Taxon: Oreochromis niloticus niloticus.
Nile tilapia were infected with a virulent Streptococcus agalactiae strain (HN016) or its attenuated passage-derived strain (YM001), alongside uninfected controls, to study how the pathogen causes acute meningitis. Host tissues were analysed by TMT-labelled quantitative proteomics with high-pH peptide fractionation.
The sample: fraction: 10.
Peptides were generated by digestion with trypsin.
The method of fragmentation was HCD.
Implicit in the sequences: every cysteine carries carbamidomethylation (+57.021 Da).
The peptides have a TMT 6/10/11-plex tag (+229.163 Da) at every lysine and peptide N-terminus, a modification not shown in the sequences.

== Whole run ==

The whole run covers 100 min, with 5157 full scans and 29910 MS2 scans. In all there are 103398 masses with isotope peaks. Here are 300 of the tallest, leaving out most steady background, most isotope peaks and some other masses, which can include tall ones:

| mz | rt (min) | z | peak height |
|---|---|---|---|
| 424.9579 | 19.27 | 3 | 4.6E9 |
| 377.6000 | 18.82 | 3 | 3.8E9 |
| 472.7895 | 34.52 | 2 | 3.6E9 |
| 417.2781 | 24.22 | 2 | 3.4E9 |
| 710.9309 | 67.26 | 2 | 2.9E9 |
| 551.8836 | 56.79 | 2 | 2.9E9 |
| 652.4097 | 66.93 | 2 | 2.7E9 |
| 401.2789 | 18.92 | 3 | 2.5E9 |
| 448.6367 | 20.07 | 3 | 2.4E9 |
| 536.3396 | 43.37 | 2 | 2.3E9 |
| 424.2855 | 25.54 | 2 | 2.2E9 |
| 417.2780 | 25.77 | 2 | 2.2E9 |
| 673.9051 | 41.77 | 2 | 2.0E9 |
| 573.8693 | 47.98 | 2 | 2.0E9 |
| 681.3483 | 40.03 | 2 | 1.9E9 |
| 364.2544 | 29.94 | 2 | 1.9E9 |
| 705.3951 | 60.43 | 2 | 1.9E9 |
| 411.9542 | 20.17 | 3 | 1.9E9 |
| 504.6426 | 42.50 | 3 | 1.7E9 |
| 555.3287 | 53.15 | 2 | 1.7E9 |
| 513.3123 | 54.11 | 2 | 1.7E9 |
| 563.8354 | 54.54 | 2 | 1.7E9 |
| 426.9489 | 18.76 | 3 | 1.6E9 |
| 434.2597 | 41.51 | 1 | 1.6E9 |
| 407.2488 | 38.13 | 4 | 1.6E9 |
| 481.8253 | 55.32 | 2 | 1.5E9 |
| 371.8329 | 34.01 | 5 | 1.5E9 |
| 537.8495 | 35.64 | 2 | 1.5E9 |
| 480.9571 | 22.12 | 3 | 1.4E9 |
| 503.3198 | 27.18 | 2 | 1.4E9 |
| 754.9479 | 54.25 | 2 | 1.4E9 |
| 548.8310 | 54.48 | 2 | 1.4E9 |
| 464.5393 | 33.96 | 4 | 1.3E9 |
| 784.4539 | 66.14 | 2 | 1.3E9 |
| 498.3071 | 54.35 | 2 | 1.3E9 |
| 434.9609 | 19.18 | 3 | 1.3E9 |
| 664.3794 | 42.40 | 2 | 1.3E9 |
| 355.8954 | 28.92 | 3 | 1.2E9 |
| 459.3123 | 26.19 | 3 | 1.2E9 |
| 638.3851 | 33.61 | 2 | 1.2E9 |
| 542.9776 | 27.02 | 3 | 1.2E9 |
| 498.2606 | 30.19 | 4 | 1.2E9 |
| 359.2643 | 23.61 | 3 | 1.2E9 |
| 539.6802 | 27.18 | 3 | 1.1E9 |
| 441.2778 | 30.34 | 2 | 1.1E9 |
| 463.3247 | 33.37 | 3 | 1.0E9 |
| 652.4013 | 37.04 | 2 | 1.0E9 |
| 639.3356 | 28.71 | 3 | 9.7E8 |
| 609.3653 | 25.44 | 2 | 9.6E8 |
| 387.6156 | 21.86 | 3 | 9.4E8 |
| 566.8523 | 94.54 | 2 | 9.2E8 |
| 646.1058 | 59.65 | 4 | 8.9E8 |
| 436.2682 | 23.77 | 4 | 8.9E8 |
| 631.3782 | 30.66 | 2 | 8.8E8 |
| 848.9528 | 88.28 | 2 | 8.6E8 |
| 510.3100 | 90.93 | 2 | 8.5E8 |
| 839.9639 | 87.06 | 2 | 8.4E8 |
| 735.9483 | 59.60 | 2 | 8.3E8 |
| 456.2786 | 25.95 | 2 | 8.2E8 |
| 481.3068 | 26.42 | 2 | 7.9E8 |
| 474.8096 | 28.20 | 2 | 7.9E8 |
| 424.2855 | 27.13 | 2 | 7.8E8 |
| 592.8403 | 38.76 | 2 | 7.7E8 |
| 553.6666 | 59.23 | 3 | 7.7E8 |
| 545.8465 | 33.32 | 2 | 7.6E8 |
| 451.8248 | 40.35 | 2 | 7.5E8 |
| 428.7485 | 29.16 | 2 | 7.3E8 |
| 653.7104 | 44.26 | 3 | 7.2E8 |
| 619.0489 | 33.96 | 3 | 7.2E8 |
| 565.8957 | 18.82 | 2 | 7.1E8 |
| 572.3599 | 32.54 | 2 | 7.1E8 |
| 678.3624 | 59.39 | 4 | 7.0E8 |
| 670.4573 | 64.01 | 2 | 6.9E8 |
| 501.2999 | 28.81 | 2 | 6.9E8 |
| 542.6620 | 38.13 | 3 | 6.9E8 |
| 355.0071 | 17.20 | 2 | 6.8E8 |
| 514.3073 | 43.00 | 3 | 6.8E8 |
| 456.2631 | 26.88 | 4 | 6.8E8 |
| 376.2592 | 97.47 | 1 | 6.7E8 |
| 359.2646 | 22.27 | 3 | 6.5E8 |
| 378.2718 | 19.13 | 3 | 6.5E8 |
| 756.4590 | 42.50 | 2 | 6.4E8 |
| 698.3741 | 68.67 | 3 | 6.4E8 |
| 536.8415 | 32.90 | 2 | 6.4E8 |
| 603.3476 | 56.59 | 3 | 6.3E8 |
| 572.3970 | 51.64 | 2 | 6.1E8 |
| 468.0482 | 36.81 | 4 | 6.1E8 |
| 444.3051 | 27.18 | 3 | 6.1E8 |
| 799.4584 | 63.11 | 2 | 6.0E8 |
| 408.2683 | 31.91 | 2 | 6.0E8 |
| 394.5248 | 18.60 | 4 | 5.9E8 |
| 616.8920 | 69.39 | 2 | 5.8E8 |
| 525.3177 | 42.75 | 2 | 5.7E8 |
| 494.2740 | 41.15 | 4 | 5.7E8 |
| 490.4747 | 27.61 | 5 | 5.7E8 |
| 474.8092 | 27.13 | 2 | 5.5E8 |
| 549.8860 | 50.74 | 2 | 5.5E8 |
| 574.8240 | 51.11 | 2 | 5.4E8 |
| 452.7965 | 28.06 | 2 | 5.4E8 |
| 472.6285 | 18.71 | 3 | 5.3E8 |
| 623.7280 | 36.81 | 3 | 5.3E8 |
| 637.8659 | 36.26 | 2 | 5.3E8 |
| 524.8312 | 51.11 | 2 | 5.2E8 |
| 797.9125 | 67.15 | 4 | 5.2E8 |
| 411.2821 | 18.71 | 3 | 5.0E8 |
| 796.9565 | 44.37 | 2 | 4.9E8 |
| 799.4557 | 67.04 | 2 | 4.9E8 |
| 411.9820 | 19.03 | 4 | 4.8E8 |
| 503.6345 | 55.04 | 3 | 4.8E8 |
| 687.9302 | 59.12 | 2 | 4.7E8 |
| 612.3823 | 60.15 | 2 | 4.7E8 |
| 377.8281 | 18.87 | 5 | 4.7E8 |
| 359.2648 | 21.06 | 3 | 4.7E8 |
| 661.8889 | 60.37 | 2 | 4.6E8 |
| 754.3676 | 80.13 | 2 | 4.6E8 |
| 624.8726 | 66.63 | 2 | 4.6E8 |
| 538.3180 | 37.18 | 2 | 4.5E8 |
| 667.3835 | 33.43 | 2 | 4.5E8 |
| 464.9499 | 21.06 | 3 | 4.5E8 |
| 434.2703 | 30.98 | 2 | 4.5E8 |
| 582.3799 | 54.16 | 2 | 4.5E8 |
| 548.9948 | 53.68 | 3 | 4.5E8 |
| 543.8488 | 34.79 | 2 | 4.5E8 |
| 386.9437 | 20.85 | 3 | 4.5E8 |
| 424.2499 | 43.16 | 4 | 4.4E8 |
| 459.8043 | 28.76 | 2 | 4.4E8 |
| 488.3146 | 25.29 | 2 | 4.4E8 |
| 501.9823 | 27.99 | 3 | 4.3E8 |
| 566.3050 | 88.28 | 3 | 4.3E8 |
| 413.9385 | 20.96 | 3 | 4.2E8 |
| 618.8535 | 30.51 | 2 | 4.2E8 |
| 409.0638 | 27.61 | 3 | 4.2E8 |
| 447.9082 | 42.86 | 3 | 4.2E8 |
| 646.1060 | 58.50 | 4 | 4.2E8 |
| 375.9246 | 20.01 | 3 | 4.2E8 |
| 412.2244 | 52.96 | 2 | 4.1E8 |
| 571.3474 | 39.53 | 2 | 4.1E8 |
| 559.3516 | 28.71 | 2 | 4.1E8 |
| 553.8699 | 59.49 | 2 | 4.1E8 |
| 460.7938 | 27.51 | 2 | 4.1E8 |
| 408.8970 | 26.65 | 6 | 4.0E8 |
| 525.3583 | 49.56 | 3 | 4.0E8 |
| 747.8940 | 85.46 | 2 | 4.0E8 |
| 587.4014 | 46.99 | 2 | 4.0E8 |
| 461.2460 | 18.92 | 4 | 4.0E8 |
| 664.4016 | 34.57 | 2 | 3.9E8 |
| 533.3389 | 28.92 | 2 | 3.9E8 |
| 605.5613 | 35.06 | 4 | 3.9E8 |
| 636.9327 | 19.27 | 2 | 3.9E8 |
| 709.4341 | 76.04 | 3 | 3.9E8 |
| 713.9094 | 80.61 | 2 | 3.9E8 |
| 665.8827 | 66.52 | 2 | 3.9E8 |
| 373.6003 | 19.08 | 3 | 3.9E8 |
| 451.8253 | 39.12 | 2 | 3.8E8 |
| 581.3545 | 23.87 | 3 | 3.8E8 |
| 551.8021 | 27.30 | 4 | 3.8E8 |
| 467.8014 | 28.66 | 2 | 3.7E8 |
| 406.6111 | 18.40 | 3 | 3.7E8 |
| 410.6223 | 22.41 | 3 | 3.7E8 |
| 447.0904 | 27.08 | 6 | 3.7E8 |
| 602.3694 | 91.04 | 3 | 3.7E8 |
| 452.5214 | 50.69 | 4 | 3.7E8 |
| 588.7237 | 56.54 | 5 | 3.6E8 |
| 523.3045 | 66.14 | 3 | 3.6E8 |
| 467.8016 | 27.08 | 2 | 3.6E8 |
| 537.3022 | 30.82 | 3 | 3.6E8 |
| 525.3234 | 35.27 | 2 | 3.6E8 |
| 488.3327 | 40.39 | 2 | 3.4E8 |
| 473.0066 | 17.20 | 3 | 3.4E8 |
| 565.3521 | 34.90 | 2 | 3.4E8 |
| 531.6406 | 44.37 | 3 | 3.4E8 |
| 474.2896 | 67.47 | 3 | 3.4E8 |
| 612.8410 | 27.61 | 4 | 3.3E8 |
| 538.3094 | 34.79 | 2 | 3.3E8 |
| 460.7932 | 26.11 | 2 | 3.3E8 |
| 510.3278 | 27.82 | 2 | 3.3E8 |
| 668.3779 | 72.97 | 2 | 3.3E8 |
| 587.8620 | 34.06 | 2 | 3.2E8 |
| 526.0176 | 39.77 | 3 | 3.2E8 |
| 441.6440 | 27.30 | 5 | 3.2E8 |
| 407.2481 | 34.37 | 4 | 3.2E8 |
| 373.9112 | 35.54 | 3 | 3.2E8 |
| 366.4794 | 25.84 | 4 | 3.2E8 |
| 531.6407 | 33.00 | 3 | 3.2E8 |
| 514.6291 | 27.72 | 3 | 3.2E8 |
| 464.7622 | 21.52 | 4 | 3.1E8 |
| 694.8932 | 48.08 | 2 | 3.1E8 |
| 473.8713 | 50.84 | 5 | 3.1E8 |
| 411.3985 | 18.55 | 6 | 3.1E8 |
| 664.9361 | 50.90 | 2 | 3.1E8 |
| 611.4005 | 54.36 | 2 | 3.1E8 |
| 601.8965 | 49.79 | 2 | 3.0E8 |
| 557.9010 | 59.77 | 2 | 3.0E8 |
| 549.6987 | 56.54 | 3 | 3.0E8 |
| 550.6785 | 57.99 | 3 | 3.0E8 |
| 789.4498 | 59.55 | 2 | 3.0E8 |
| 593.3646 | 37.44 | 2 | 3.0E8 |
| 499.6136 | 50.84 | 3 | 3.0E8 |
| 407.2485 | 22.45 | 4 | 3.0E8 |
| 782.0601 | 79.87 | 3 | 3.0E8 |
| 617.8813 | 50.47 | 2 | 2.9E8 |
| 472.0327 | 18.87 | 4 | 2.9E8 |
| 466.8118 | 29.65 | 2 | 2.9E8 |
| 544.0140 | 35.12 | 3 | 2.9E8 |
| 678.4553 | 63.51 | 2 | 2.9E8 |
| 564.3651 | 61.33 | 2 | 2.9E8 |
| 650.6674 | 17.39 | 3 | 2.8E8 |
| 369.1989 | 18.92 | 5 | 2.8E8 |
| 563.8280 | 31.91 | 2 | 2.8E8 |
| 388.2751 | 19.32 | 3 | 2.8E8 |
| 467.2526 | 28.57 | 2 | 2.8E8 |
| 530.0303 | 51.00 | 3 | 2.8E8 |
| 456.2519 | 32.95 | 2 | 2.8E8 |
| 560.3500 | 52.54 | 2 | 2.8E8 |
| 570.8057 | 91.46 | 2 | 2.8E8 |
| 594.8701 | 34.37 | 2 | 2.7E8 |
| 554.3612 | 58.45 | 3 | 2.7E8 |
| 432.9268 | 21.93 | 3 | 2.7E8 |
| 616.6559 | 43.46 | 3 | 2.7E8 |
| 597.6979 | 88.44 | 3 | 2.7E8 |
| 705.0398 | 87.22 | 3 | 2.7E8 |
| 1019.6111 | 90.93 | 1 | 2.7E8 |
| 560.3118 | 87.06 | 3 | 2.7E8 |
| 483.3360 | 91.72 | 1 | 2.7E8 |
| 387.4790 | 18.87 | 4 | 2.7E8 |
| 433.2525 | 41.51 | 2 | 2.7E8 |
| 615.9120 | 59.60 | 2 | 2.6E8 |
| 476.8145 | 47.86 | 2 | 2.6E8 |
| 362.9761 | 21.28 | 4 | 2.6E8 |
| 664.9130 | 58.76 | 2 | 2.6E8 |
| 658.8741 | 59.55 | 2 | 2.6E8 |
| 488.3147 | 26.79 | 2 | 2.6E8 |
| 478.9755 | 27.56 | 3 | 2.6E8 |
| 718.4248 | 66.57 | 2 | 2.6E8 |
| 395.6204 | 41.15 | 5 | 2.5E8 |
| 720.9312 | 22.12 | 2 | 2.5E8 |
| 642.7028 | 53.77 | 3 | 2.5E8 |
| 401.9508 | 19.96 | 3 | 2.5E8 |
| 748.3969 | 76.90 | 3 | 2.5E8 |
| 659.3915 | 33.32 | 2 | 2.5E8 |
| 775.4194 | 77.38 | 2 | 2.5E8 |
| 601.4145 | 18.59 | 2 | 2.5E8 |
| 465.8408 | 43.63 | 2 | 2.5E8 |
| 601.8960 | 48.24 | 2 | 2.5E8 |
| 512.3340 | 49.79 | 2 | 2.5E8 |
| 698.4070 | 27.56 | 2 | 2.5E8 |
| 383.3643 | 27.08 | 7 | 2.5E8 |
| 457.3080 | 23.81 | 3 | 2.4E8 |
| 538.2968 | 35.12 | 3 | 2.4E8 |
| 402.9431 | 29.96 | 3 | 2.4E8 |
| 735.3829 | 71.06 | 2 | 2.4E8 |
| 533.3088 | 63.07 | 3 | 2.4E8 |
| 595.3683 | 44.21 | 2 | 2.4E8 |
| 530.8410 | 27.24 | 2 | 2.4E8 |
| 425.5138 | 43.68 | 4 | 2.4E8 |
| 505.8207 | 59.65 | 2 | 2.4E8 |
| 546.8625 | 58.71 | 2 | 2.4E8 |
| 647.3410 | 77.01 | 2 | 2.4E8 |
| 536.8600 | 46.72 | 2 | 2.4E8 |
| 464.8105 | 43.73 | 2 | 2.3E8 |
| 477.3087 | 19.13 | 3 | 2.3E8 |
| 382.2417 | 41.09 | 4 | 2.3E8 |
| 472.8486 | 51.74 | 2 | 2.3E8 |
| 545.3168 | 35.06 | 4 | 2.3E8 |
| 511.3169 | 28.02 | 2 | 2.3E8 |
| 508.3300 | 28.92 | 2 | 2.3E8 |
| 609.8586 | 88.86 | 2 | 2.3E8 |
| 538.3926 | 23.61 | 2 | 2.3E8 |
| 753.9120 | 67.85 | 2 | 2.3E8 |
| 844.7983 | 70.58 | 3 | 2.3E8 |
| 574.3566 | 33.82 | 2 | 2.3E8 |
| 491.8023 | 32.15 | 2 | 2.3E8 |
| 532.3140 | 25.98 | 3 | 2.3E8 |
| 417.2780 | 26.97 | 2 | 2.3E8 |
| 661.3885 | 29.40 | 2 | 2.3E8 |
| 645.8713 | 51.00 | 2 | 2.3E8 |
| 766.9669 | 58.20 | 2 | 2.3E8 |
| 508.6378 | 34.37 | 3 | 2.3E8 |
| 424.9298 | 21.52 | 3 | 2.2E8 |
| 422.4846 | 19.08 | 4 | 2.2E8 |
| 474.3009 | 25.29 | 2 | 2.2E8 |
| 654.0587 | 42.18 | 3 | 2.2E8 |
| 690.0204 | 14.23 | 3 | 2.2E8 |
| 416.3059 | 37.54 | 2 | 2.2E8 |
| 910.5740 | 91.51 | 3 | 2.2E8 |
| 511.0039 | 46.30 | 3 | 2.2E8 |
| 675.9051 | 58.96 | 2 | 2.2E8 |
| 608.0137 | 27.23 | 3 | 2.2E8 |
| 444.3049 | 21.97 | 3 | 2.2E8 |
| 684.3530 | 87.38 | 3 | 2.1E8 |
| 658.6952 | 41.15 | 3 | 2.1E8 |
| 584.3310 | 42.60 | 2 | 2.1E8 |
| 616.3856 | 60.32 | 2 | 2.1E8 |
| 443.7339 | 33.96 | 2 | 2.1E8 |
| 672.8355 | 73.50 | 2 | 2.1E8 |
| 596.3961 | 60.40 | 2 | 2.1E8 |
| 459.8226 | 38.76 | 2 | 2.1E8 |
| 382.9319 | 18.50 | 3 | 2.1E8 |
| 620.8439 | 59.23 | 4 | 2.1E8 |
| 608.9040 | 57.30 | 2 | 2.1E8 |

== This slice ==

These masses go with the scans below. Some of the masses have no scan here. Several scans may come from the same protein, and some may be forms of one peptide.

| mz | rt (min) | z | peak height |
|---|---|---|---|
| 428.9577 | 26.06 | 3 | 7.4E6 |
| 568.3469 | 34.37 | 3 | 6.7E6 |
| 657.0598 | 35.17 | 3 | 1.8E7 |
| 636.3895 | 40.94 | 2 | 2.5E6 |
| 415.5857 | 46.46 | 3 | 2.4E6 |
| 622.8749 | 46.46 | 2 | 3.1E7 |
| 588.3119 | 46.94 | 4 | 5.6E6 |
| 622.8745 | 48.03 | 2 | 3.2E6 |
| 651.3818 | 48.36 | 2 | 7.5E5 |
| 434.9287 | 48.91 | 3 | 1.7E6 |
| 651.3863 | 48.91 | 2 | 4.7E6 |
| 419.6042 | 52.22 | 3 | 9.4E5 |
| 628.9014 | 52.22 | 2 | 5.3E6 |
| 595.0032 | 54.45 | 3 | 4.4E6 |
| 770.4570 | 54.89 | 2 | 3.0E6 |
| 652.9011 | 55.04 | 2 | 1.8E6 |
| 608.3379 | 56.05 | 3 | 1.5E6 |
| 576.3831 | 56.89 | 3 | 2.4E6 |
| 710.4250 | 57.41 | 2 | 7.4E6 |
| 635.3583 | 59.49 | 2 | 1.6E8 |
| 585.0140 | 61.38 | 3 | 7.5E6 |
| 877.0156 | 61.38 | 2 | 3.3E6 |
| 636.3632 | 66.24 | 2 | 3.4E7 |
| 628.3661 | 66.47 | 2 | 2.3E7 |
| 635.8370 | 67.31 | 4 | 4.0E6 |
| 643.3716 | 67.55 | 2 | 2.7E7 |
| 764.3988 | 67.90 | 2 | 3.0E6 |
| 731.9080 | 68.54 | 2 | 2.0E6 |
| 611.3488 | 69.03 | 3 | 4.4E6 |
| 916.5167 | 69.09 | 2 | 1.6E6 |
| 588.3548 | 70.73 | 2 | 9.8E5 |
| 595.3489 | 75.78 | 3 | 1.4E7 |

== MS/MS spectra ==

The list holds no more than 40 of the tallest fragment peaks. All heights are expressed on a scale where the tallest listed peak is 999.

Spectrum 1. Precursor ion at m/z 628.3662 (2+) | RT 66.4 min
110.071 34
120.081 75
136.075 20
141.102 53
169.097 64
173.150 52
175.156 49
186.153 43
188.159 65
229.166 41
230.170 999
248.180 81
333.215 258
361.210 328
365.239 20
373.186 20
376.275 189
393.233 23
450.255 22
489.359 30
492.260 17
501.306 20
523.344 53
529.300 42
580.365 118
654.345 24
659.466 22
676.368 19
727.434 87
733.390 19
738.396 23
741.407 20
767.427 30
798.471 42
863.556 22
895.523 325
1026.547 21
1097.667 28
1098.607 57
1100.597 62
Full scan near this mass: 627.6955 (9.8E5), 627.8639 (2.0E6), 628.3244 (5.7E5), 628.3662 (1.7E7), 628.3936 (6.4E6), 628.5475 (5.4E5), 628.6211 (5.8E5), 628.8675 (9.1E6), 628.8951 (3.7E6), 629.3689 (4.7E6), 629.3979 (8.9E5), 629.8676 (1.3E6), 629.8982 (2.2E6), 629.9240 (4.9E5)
Matched peaks:
376.275: y1
523.344: y2
580.365: y3
727.434: y4
798.471: y5
895.523: y6
361.210: b1
529.300: b3
676.368: b4
733.390: b5
333.215: a1
501.306: a3
141.102: int PA-CO
169.097: int PA
373.186: int PAFG
120.081: immonium F
230.170: cleaved tag
Ranking:
#1 MPAFGFK | 99%

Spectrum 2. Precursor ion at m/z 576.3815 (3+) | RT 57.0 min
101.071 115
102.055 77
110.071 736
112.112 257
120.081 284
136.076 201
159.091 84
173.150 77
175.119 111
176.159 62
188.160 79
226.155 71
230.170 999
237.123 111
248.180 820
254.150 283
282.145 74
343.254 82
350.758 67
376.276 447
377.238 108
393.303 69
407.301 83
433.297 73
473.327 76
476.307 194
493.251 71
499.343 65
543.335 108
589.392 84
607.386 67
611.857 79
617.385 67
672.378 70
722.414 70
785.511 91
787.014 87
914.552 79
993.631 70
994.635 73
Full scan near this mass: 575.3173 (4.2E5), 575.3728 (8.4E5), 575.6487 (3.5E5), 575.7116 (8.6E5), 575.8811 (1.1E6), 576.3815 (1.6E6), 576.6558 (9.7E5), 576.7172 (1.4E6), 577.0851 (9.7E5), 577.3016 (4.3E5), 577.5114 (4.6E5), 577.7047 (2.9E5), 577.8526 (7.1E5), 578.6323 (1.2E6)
Matched peaks:
376.276: y1
473.327: y2
617.385: y4
914.552: y7
343.254: b1
350.758: b2++
407.301: b3++
499.343: b5++
230.170: cleaved tag
Ranking:
#1 IKLPSLSGPK | 90%

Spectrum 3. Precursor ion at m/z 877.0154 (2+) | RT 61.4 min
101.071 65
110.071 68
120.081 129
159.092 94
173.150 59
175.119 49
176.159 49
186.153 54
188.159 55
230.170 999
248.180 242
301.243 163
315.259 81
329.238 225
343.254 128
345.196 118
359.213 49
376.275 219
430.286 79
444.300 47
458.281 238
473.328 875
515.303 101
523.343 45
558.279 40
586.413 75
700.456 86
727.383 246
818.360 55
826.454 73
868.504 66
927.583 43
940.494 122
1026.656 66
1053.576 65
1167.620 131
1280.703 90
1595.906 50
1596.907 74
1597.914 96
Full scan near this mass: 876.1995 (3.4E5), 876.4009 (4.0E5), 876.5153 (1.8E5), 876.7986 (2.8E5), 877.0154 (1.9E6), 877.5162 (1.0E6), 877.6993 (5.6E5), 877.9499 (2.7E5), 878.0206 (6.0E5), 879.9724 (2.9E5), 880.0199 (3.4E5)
Matched peaks:
376.275: y1
473.328: y2
586.413: y3
700.456: y4
927.583: y6
1026.656: y7
329.238: b1
458.281: b2
515.303: b3
727.383: b5
826.454: b6
940.494: b7
1053.576: b8
1167.620: b9
1280.703: b10
301.243: a1
430.286: a2
868.504: prec-NH3++
230.170: cleaved tag
Ranking:
#1 VEGPDVNINLPK | 99%

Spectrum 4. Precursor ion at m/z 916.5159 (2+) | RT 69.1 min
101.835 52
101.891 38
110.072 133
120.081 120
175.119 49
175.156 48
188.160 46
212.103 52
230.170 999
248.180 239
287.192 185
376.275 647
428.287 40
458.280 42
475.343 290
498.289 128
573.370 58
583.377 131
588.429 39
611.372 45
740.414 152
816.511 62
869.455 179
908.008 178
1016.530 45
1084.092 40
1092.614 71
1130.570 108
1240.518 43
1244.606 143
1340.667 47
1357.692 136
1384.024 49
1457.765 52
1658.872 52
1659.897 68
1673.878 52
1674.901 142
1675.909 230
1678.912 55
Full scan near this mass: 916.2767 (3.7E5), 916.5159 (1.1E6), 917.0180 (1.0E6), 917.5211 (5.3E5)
Matched peaks:
376.275: y1
475.343: y2
588.429: y3
816.511: y5
1092.614: y7
287.192: b1
498.289: b3
611.372: b4
740.414: b5
869.455: b6
1016.530: b7
1130.570: b8
1244.606: b9
1357.692: b10
1340.667: b10-NH3
583.377: a4
908.008: prec-NH3++
212.103: int PN
120.081: immonium F
230.170: cleaved tag
Ranking:
#1 GPNLEEFNNIVK | 99%

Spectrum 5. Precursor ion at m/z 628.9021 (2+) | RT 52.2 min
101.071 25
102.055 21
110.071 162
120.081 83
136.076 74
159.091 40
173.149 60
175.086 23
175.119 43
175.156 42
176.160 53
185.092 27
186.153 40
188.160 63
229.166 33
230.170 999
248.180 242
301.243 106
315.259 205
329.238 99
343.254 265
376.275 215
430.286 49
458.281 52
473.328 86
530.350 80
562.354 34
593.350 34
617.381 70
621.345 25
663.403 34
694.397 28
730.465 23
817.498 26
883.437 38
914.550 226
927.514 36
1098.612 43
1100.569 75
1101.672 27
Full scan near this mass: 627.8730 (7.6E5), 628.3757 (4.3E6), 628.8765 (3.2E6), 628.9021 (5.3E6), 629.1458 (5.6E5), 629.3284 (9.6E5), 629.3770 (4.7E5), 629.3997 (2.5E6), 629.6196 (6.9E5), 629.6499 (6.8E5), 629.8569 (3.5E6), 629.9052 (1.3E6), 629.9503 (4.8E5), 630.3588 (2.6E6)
Relative to scan 2, this peptide measures about 470.33 Da lighter. Shared peaks include scan 2's b1, y1, y2, y4 and y7.
Matched peaks:
376.275: y1
473.328: y2
530.350: y3
617.381: y4
730.465: y5
817.498: y6
914.550: y7
343.254: b1
315.259: a1
230.170: cleaved tag
Ranking:
#1 LPSLSGPK | 99%

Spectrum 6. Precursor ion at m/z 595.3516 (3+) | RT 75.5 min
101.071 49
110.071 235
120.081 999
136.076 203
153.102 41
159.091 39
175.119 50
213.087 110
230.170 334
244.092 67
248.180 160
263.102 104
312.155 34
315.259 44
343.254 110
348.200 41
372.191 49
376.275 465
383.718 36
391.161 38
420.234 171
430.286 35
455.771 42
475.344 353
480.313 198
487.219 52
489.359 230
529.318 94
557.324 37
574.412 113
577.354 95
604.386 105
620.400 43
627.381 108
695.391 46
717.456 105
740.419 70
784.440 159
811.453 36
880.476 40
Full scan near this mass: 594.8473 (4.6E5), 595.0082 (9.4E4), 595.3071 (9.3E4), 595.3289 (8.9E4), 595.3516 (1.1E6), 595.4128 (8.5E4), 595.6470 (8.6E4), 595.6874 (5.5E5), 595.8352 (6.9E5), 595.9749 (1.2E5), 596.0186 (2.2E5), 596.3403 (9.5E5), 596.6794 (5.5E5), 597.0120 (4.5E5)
Matched peaks:
376.275: y1
489.359: y2
604.386: y3
343.254: b1
480.313: b2
627.381: b3
420.234: b5++
315.259: a1
213.087: int PD
312.155: int PDV
110.071: immonium H
120.081: immonium F
230.170: cleaved tag
Ranking:
#1 LHFPDVELDIK | 99%

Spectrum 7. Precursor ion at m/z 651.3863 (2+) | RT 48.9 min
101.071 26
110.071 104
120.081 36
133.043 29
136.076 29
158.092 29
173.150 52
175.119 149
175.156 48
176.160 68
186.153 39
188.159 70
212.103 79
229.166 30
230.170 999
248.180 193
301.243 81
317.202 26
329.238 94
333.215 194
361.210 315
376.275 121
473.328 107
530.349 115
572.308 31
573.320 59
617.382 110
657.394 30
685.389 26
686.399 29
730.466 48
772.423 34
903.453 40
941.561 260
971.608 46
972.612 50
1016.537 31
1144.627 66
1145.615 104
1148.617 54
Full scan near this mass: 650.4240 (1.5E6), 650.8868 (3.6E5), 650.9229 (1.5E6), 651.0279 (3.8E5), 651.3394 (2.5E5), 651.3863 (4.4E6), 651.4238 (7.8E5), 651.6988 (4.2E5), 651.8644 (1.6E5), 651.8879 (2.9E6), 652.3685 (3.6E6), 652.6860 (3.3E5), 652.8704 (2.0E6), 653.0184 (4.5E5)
Matched peaks:
376.275: y1
473.328: y2
530.349: y3
617.382: y4
730.466: y5
941.561: y7
361.210: b1
572.308: b3
685.389: b4
772.423: b5
333.215: a1
657.394: a4
230.170: cleaved tag
Ranking:
#1 MPNLSGPK | 50%
#2 MPNISGPK | 50%
Probable co-eluting peptide: SQQIGCLLR (2+, m/z 652.37): y1 175.119, b3 573.320, b4 686.399, b6 903.453, b7 1016.537

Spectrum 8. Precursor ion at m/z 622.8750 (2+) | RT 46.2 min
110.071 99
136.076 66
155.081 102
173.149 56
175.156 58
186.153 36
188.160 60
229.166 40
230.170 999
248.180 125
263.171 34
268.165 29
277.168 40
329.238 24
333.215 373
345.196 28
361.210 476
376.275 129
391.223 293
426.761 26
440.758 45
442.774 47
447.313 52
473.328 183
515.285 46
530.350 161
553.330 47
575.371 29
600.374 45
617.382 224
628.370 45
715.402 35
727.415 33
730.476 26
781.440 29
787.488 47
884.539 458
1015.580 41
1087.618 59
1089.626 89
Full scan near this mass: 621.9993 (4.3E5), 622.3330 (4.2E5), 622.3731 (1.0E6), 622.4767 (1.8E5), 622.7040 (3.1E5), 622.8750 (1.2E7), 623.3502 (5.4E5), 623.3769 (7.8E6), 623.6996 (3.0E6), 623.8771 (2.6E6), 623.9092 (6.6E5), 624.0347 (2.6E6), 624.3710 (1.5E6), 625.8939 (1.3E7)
Matched peaks:
376.275: y1
473.328: y2
530.350: y3
617.382: y4
787.488: y6
884.539: y7
442.774: y7++
361.210: b1
515.285: b3
628.370: b4
715.402: b5
333.215: a1
600.374: a4
155.081: int PG
268.165: int PGI
230.170: cleaved tag
Ranking:
#1 MPGISGPK | 99%

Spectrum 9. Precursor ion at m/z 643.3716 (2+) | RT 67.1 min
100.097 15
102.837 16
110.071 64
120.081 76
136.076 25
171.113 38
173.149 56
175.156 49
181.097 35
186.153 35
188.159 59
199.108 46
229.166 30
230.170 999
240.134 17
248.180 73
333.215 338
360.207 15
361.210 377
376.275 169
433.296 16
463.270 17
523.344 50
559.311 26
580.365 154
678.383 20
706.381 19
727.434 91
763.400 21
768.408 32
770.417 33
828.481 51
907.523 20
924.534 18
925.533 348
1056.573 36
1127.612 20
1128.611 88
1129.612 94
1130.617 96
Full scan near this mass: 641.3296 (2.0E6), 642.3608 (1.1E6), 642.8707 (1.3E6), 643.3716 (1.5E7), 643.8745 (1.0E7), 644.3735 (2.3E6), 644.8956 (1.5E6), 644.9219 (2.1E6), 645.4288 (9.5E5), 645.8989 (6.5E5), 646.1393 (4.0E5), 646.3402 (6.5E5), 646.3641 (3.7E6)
Matched peaks:
376.275: y1
523.344: y2
580.365: y3
727.434: y4
828.481: y5
925.533: y6
463.270: y6++
361.210: b1
559.311: b3
706.381: b4
763.400: b5
907.523: y6-H2O
333.215: a1
678.383: a4
171.113: int PT-CO
181.097: int PT-H2O
199.108: int PT
120.081: immonium F
230.170: cleaved tag
Ranking:
#1 MPTFGFK | 99%

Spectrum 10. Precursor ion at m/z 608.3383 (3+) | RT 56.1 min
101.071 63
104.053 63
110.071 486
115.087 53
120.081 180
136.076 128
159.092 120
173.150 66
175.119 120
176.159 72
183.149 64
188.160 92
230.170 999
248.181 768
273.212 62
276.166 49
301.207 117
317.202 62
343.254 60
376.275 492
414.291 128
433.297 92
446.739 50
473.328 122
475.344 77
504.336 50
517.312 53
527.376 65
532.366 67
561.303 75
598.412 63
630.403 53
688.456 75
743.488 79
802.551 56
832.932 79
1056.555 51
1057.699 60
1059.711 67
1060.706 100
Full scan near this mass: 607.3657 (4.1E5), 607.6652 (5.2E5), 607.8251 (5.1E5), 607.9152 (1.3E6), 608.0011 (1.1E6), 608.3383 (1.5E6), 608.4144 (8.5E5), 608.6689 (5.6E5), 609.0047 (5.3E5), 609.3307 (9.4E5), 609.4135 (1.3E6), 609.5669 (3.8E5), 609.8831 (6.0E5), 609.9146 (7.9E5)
Matched peaks:
376.275: y1
433.297: y2
532.366: y3
343.254: b1
414.291: b2
104.053: immonium M
230.170: cleaved tag
Ranking:
#1 LAEMDRDVMVGK as its M+1 isotope | 99%

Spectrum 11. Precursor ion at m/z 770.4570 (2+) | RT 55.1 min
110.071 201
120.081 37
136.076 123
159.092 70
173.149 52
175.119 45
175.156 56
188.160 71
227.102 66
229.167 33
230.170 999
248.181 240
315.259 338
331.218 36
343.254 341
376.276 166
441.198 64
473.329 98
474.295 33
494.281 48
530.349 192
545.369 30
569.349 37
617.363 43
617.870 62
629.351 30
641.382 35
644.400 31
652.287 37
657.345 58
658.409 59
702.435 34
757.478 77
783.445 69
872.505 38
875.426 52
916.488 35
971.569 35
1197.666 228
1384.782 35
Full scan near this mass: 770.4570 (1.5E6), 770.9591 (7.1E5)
Matched peaks:
376.276: y1
473.329: y2
530.349: y3
658.409: y4
757.478: y5
872.505: y6
971.569: y7
1197.666: y9
343.254: b1
569.349: b3
783.445: b5
641.382: y4-NH3
315.259: a1
441.198: int PEVD
230.170: cleaved tag
Ranking:
#1 IPEVDVQGPK | 99%

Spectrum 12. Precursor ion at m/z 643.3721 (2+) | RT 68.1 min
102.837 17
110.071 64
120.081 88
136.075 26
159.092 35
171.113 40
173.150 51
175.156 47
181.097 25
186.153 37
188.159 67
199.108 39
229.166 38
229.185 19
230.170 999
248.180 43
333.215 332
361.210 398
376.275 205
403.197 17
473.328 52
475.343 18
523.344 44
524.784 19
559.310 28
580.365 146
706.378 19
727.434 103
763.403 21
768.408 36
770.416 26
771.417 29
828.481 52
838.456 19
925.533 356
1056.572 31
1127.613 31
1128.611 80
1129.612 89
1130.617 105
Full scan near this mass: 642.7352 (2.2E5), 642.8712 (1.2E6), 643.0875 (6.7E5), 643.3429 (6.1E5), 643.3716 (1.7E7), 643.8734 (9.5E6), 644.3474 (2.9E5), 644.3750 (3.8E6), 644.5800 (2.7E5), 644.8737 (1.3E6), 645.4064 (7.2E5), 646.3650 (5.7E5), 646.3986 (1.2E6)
The same precursor as scan 9. Shared peaks include that scan's b4, b5, y1, y2, y3, y4, y5 and y6.
Matched peaks:
376.275: y1
523.344: y2
580.365: y3
727.434: y4
828.481: y5
925.533: y6
361.210: b1
559.310: b3
706.378: b4
763.403: b5
333.215: a1
171.113: int PT-CO
181.097: int PT-H2O
199.108: int PT
403.197: int PTFG
120.081: immonium F
230.170: cleaved tag
Ranking:
#1 MPTFGFK | 99%

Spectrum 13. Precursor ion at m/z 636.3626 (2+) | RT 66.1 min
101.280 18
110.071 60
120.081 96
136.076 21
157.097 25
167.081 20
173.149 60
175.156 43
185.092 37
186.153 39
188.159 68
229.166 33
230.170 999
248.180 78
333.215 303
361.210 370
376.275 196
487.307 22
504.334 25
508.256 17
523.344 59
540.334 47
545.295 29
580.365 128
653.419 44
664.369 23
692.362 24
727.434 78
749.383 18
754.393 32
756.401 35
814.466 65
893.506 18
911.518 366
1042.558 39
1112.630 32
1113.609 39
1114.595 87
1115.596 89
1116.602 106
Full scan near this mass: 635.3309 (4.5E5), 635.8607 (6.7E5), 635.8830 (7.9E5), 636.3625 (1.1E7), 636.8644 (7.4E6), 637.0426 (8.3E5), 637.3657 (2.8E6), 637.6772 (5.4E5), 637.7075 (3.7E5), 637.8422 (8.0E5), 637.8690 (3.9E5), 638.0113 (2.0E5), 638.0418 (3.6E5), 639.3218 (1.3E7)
Matched peaks:
376.275: y1
523.344: y2
580.365: y3
727.434: y4
814.466: y5
911.518: y6
361.210: b1
545.295: b3
692.362: b4
749.383: b5
893.506: y6-H2O
333.215: a1
664.369: a4
157.097: int PS-CO
167.081: int PS-H2O
185.092: int PS
120.081: immonium F
230.170: cleaved tag
Ranking:
#1 MPSFGFK | 99%

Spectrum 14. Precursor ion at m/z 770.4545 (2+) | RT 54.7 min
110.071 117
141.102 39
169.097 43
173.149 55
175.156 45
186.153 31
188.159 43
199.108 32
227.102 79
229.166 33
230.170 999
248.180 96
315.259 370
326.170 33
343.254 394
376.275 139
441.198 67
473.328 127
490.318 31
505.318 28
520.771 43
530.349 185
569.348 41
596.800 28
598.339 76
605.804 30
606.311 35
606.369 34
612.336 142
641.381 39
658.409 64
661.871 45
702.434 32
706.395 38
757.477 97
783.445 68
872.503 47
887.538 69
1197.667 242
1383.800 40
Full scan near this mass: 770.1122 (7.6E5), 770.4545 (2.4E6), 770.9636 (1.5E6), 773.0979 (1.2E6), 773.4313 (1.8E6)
The same precursor as scan 11 and at about the same time. Recurring here: that scan's b5, y1, y2, y3, y4, y5, y6 and y9.
Matched peaks:
376.275: y1
473.328: y2
530.349: y3
658.409: y4
757.477: y5
872.503: y6
1197.667: y9
343.254: b1
569.348: b3
783.445: b5
641.381: y4-NH3
315.259: a1
199.108: int PE-CO
227.102: int PE
326.170: int PEV
441.198: int PEVD
230.170: cleaved tag
Ranking:
#1 IPEVDVQGPK | 90%

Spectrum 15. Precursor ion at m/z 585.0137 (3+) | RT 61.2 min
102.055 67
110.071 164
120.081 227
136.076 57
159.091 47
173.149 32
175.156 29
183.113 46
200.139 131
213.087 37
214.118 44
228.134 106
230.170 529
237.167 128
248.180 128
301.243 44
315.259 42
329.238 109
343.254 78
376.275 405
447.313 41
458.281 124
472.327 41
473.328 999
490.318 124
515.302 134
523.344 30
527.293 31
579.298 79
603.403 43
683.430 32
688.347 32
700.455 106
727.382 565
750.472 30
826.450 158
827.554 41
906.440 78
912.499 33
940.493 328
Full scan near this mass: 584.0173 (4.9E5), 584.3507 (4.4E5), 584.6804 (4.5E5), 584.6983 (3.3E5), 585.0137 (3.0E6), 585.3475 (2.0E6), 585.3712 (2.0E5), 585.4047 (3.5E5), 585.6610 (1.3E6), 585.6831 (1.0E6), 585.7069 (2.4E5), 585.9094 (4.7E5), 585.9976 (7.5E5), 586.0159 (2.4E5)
Same neutral mass as scan 3, at another charge and at about the same time. Shared peaks include scan 3's b2, b3, b5, b6, b7, y1, y2 and y4.
Matched peaks:
376.275: y1
473.328: y2
237.167: y2++
700.455: y4
329.238: b1
458.281: b2
515.302: b3
727.382: b5
826.450: b6
940.493: b7
683.430: y4-NH3
301.243: a1
912.499: a7
200.139: int NI-CO
213.087: int PD
214.118: int VN
228.134: int NI
102.055: immonium E
230.170: cleaved tag
Ranking:
#1 VEGPDVNINLPK | 99%

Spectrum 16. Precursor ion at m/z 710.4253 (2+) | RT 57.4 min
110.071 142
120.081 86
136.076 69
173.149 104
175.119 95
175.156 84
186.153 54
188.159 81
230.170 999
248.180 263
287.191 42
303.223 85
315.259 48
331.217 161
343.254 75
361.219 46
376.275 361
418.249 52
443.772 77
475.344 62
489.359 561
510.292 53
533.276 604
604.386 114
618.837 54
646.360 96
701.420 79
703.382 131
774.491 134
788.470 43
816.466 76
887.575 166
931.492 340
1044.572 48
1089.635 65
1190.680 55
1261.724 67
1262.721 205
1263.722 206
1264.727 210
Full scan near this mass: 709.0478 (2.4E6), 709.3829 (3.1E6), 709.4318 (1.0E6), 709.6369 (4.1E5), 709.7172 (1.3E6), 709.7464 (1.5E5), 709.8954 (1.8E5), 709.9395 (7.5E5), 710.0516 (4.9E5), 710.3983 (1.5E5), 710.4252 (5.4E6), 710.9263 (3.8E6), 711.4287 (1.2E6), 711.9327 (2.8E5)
Matched peaks:
376.275: y1
489.359: y2
604.386: y3
774.491: y5
887.575: y6
1089.635: y8
331.217: b1
418.249: b2
533.276: b3
646.360: b4
703.382: b5
816.466: b6
931.492: b7
1044.572: b8
303.223: a1
788.470: a6
701.420: prec-H2O++
230.170: cleaved tag
Ranking:
#1 TSDIGIDLK | 99%

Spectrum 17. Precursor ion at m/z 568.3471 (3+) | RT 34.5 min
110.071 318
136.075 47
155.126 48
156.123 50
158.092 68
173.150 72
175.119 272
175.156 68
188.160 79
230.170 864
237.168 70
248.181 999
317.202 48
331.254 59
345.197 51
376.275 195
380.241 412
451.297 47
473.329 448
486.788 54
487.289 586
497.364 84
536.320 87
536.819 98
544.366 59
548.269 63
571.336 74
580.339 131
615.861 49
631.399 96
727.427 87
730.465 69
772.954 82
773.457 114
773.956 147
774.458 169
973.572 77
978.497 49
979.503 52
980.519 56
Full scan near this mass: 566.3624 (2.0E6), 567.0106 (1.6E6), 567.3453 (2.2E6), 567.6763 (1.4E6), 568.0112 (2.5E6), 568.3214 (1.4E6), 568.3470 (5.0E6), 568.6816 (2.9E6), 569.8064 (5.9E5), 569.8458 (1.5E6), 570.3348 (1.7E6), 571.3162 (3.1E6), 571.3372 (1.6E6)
Matched peaks:
376.275: y1
473.329: y2
237.168: y2++
544.366: y3
631.399: y4
730.465: y5
380.241: b3++
973.572: b5
487.289: b5++
536.819: b6++
580.339: b7++
615.861: b8++
571.336: b7-H2O++
230.170: cleaved tag
Ranking:
#1 KGDVDVSAPK | 99%

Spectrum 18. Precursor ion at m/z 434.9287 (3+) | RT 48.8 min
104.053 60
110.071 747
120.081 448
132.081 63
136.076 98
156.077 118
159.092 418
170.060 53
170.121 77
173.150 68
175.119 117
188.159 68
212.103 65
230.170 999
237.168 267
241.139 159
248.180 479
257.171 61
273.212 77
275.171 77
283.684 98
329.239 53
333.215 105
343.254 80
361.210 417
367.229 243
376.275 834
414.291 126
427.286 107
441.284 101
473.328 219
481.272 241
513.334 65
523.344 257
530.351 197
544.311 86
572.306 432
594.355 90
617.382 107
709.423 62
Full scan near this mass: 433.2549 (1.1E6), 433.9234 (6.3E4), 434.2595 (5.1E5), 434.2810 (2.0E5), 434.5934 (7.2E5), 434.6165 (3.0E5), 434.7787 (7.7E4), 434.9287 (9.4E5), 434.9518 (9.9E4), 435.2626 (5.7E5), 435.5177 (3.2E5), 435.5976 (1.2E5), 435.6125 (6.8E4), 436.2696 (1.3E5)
Matched peaks:
376.275: y1
473.328: y2
237.168: y2++
530.351: y3
617.382: y4
361.210: b1
572.306: b3
333.215: a1
544.311: a3
104.053: immonium M
230.170: cleaved tag
Ranking:
#1 MPNLSGPK as its M+1 isotope | 50%
#2 MPNISGPK as its M+1 isotope | 50%

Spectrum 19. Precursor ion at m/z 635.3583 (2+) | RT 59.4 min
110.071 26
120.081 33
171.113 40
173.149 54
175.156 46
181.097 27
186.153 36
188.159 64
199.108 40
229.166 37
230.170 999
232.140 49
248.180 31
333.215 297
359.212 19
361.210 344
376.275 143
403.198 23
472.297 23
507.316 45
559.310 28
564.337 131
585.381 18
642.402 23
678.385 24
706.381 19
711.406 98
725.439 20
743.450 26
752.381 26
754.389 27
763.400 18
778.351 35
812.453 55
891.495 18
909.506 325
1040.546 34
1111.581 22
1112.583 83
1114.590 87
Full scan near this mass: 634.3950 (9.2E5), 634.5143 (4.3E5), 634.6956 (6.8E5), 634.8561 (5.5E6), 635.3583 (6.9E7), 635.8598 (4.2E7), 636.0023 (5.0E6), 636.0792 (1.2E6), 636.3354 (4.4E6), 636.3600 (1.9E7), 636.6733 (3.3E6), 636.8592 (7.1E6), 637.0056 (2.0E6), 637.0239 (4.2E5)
Matched peaks:
376.275: y1
507.316: y2
564.337: y3
711.406: y4
812.453: y5
909.506: y6
361.210: b1
559.310: b3
706.381: b4
763.400: b5
891.495: y6-H2O
333.215: a1
678.385: a4
171.113: int PT-CO
181.097: int PT-H2O
199.108: int PT
403.198: int PTFG
120.081: immonium F
230.170: cleaved tag
Ranking:
#1 MPTFGMK | 99%

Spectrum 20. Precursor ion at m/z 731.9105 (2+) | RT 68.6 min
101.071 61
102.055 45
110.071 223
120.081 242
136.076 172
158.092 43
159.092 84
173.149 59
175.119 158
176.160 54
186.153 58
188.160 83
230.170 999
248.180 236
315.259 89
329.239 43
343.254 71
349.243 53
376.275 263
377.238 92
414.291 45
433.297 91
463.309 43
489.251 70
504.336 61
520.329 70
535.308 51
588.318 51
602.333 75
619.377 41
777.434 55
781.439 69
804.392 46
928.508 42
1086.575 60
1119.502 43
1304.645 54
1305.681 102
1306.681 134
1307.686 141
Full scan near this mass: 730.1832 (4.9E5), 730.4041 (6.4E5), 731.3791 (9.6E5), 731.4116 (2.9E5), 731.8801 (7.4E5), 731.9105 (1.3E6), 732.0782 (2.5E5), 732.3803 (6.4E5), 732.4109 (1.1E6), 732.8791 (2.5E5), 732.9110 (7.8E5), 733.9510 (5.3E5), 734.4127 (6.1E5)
Matched peaks:
376.275: y1
463.309: y2
520.329: y3
781.439: y6
928.508: y7
1086.575: y9
377.238: b1
535.308: b3
349.243: a1
120.081: immonium F
230.170: cleaved tag
Ranking:
#1 FGTFGGFGSK | 99%

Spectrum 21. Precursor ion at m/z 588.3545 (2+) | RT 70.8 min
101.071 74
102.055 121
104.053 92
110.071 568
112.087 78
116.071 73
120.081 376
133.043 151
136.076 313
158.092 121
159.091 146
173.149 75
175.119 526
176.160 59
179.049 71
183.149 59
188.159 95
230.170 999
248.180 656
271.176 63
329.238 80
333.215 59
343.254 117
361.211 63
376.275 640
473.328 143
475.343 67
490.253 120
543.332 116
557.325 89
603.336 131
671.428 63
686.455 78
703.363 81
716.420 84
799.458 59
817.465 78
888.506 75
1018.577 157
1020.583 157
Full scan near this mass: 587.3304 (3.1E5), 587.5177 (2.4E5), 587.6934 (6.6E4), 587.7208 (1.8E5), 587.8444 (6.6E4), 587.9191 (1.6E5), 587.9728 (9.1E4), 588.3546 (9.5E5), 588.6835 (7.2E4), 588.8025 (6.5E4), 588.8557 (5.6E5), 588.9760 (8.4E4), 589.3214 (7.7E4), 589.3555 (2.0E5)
Matched peaks:
175.119: y1
686.455: y6
361.211: b1
490.253: b2
603.336: b3
716.420: b4
817.465: b5
888.506: b6
158.092: y1-NH3
271.176: y2-NH3
799.458: b5-H2O
333.215: a1
102.055: immonium E
104.053: immonium M
112.087: immonium R-NH3
230.170: cleaved tag
Ranking:
#1 MEILTALR | 99%

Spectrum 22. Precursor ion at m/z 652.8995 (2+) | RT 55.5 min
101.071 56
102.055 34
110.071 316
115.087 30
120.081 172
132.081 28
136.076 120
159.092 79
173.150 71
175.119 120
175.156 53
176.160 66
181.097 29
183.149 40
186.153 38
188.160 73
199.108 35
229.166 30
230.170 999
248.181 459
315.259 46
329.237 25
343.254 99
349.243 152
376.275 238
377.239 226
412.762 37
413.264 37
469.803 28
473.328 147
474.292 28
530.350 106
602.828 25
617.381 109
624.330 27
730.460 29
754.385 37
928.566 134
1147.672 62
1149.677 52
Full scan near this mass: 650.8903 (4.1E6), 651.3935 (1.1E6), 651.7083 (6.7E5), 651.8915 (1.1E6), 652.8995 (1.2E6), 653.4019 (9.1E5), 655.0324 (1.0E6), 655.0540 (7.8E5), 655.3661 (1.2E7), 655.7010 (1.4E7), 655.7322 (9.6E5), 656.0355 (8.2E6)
Matched peaks:
376.275: y1
473.328: y2
530.350: y3
617.381: y4
730.460: y5
928.566: y7
377.239: b1
474.292: b2
349.243: a1
120.081: immonium F
230.170: cleaved tag
Ranking:
#1 FPTISGPK | 99%

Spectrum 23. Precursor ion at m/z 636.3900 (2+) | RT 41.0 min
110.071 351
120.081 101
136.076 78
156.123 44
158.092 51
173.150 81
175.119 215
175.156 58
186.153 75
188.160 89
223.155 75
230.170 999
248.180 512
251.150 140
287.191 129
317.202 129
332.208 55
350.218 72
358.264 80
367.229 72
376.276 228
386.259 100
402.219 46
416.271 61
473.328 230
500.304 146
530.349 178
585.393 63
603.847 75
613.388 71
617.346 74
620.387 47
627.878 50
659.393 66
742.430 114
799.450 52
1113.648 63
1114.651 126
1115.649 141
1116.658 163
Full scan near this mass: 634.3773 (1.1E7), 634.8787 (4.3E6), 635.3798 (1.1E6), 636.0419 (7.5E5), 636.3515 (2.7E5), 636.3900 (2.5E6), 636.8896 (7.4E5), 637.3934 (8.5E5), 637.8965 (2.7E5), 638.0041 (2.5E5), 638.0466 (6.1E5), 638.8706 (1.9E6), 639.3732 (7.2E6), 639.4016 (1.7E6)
Matched peaks:
376.276: y1
473.328: y2
530.349: y3
659.393: y4
287.191: b1
386.259: b2
500.304: b3
613.388: b4
742.430: b5
799.450: b6
358.264: a2
585.393: a4
627.878: prec-NH3++
230.170: cleaved tag
Ranking:
#1 GVNIEGPK | 99%

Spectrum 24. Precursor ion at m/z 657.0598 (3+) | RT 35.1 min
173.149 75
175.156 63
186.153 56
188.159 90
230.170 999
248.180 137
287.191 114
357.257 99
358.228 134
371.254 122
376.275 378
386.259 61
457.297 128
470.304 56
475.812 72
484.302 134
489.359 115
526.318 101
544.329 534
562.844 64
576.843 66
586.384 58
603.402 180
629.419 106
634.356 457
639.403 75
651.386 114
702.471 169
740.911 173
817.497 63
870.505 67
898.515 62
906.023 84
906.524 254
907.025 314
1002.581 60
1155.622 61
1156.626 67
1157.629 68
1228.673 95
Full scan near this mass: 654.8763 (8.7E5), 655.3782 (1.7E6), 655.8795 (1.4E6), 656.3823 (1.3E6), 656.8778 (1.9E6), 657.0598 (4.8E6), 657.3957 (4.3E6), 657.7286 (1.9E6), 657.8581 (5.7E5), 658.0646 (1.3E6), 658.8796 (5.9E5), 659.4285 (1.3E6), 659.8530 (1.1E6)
Matched peaks:
376.275: y1
489.359: y2
603.402: y3
702.471: y4
817.497: y5
1002.581: y7
1228.673: y9
287.191: b1
371.254: b3++
484.302: b5++
576.843: b7++
634.356: b8++
740.911: b10++
651.386: prec-NH3+++
230.170: cleaved tag
Ranking:
#1 GPKPEGQDVNIK | 99%

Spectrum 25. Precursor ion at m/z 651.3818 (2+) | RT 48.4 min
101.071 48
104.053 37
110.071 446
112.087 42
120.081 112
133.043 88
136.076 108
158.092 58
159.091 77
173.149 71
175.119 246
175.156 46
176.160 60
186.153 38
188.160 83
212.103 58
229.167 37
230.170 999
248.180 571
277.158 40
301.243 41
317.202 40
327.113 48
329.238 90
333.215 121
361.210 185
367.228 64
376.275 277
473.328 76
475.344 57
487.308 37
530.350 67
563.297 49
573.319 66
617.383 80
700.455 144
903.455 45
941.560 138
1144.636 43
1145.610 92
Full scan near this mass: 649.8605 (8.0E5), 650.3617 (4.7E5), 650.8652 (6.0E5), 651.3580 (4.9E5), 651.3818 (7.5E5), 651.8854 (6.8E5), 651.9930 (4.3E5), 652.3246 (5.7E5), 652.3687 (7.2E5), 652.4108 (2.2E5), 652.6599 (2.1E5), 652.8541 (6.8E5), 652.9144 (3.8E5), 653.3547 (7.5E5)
Matched peaks:
376.275: y1
473.328: y2
530.350: y3
617.383: y4
941.560: y7
361.210: b1
333.215: a1
104.053: immonium M
230.170: cleaved tag
Ranking:
#1 MPNLSGPK | 50%
#2 MPNISGPK | 50%

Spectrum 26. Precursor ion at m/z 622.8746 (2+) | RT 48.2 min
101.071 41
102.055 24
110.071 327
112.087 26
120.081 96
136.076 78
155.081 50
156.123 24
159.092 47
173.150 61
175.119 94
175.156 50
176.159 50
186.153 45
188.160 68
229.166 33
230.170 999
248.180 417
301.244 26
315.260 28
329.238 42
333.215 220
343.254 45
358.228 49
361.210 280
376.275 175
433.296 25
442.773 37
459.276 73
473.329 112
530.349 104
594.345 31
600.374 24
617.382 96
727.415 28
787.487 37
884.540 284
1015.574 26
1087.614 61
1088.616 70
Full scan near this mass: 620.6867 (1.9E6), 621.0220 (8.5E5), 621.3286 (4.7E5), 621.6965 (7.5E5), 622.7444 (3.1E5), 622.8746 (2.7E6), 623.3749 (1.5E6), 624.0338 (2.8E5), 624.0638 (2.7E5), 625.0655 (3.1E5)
The same precursor as scan 8, but 2 min later. The peaks in common include scan 8's b1, y1, y2, y3, y4, y6, y7 and y7++.
Matched peaks:
376.275: y1
473.329: y2
530.349: y3
617.382: y4
787.487: y6
884.540: y7
442.773: y7++
361.210: b1
333.215: a1
230.170: cleaved tag
Ranking:
#1 MPGISGPK | 99%

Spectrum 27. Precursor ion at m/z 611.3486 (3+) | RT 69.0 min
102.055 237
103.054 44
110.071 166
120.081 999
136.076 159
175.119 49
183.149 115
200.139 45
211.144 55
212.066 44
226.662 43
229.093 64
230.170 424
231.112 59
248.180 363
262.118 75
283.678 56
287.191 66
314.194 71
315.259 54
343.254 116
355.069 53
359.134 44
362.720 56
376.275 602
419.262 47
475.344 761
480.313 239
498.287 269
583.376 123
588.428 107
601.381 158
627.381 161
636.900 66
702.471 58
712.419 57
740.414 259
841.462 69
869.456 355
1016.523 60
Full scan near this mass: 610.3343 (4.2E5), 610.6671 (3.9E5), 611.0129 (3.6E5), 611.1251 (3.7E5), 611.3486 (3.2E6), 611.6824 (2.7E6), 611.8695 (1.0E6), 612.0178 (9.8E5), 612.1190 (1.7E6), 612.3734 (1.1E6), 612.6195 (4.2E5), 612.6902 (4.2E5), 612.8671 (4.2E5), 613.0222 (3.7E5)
The same neutral mass as scan 4, at another charge and at about the same time. Shared peaks include that scan's b1, b3, b5, b6, b7, y1, y2 and y3.
Matched peaks:
376.275: y1
475.344: y2
588.428: y3
702.471: y4
287.191: b1
498.287: b3
740.414: b5
869.456: b6
1016.523: b7
712.419: a5
841.462: a6
229.093: int NN
262.118: int FN
102.055: immonium E
120.081: immonium F
230.170: cleaved tag
Ranking:
#1 GPNLEEFNNIVK | 99%

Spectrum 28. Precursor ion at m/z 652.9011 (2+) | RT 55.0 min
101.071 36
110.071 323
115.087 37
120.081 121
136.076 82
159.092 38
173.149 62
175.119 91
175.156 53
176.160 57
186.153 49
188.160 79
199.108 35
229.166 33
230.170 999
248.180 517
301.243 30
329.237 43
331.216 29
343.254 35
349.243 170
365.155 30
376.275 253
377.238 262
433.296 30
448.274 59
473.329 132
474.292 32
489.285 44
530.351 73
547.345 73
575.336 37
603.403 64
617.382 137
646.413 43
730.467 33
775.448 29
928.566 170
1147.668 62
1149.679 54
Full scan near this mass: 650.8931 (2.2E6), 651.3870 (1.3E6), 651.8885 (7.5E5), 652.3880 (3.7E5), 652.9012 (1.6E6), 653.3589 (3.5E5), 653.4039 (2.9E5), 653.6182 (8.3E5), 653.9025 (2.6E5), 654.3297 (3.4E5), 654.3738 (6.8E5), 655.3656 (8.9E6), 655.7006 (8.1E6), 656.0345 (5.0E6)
The same precursor as scan 22 and at about the same time. Shared peaks include scan 22's b1, b2, y1, y2, y3, y4, y5 and y7.
Matched peaks:
376.275: y1
473.329: y2
530.351: y3
617.382: y4
730.467: y5
928.566: y7
377.238: b1
474.292: b2
575.336: b3
775.448: b5
349.243: a1
547.345: a3
120.081: immonium F
230.170: cleaved tag
Ranking:
#1 FPTISGPK | 99%

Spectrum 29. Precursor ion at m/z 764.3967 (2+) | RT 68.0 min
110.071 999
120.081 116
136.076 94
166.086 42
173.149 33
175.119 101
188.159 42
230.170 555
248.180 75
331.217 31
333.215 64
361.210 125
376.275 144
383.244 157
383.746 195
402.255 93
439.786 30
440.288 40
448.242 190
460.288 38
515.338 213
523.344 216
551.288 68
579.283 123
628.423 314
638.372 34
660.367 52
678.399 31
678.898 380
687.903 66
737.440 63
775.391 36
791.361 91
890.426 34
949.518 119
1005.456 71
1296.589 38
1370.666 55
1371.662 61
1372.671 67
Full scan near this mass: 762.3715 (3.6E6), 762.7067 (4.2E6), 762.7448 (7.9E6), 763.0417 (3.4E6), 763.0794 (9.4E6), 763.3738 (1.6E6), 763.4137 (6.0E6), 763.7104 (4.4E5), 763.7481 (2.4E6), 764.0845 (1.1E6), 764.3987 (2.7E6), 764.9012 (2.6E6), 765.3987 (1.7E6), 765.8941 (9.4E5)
Matched peaks:
376.275: y1
523.344: y2
638.372: y3
737.440: y4
949.518: y6
361.210: b1
448.242: b2
579.283: b3
791.361: b5
890.426: b6
1005.456: b7
333.215: a1
551.288: a3
120.081: immonium F
230.170: cleaved tag
Ranking:
#1 MSMPDVDFK | 99%

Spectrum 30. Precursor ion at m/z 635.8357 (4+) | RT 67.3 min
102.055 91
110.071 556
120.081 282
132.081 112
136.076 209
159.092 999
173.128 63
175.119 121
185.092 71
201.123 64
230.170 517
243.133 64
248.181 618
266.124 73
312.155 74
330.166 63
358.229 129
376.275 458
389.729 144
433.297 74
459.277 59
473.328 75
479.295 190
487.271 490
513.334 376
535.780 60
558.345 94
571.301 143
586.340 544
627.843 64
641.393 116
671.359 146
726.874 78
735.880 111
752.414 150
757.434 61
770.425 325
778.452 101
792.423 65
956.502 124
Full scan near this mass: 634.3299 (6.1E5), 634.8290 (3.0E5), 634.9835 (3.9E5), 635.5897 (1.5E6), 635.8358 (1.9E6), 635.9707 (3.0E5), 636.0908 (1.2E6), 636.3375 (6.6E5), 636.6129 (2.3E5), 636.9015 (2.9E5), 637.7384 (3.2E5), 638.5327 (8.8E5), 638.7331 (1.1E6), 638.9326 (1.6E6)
Matched peaks:
376.275: y1
513.334: y2
641.393: y3
778.452: y4
389.729: y4++
535.780: y6++
571.301: y7++
627.843: y8++
671.359: y9++
735.880: y10++
792.423: y11++
358.229: b1
487.271: b2
586.340: b3
770.425: b5
956.502: b6
726.874: y10-H2O++
752.414: b5-H2O
459.277: a2
558.345: a3
173.128: int SL-CO
185.092: int PS
201.123: int SL
243.133: int LE
266.124: int HQ
312.155: int LES-H2O
330.166: int LES
102.055: immonium E
110.071: immonium H
136.076: immonium Y
159.092: immonium W
230.170: cleaved tag
Ranking:
#1 QEVPSWLESLAYEHQHK as its M+1 isotope | 99%

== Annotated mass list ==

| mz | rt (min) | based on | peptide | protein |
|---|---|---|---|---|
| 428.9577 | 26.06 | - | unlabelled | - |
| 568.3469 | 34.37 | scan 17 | KGDVDVSAPK | AHNAK |
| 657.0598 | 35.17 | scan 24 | GPKPEGQDVNIK | AHNAK |
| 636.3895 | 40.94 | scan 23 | GVNIEGPK | AHNAK |
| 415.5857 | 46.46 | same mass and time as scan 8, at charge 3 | MPGISGPK | AHNAK |
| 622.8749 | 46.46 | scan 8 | MPGISGPK | AHNAK |
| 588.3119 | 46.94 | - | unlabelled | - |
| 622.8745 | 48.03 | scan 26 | MPGISGPK | AHNAK |
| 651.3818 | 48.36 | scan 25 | MPNLSGPK (I or L uncertain) | AHNAK |
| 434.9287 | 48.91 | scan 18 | MPNLSGPK as its M+1 isotope (I or L uncertain) | AHNAK |
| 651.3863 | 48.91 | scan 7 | MPNLSGPK (I or L uncertain) | AHNAK |
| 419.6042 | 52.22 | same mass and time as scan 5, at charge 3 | LPSLSGPK | AHNAK |
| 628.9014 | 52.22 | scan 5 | LPSLSGPK | AHNAK |
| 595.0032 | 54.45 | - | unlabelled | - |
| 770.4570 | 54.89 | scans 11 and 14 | IPEVDVQGPK | AHNAK |
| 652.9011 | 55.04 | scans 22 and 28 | FPTISGPK | AHNAK |
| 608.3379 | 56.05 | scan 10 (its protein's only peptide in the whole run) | LAEMDRDVMVGK as its M+1 isotope | LZIC (rests on one peptide) |
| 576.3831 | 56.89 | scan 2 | IKLPSLSGPK | AHNAK |
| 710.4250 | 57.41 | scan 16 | TSDIGIDLK | AHNAK |
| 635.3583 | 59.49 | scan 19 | MPTFGMK | AHNAK |
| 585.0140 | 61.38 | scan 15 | VEGPDVNINLPK | AHNAK |
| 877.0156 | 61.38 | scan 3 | VEGPDVNINLPK | AHNAK |
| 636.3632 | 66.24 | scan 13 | MPSFGFK | AHNAK |
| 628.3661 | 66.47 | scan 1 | MPAFGFK | AHNAK |
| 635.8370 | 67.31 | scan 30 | QEVPSWLESLAYEHQHK as its M+1 isotope | ddx3xa |
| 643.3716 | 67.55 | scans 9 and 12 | MPTFGFK | AHNAK |
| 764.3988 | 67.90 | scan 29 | MSMPDVDFK | AHNAK |
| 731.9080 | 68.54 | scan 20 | FGTFGGFGSK | AHNAK |
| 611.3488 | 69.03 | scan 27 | GPNLEEFNNIVK | AHNAK |
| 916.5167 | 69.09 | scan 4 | GPNLEEFNNIVK | AHNAK |
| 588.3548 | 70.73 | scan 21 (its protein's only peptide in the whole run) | MEILTALR | LZIC (rests on one peptide) |
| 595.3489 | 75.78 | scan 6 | LHFPDVELDIK | AHNAK |

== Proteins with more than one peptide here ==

- Scans 1, 2, 3, 4, 5, 6, 7, 8, 9, 11, 12, 13, 14, 15, 16, 17, 18, 19, 20, 22, 23, 24, 25, 26, 27, 28 and 29: 19 peptides of AHNAK nucleoprotein (AHNAK, A0A669F3B5). These scans cover residues 617-628, 648-659, 823-829, 980-987, 1043-1049, 1158-1164, 1330-1337, 2305-2311, 2745-2752, 3243-3254, 3538-3547, 4250-4259, 4276-4283, 4450-4458, 5825-5834, 5853-5861, 6003-6013 and 6267-6276 of its 6335 residues.
- Scans 10 and 21: 2 peptides of Leucine zipper and CTNNBIP1 domain containing (LZIC, A0A669EXJ9). These scans cover residues 110-121 and 132-139 of its 189 residues.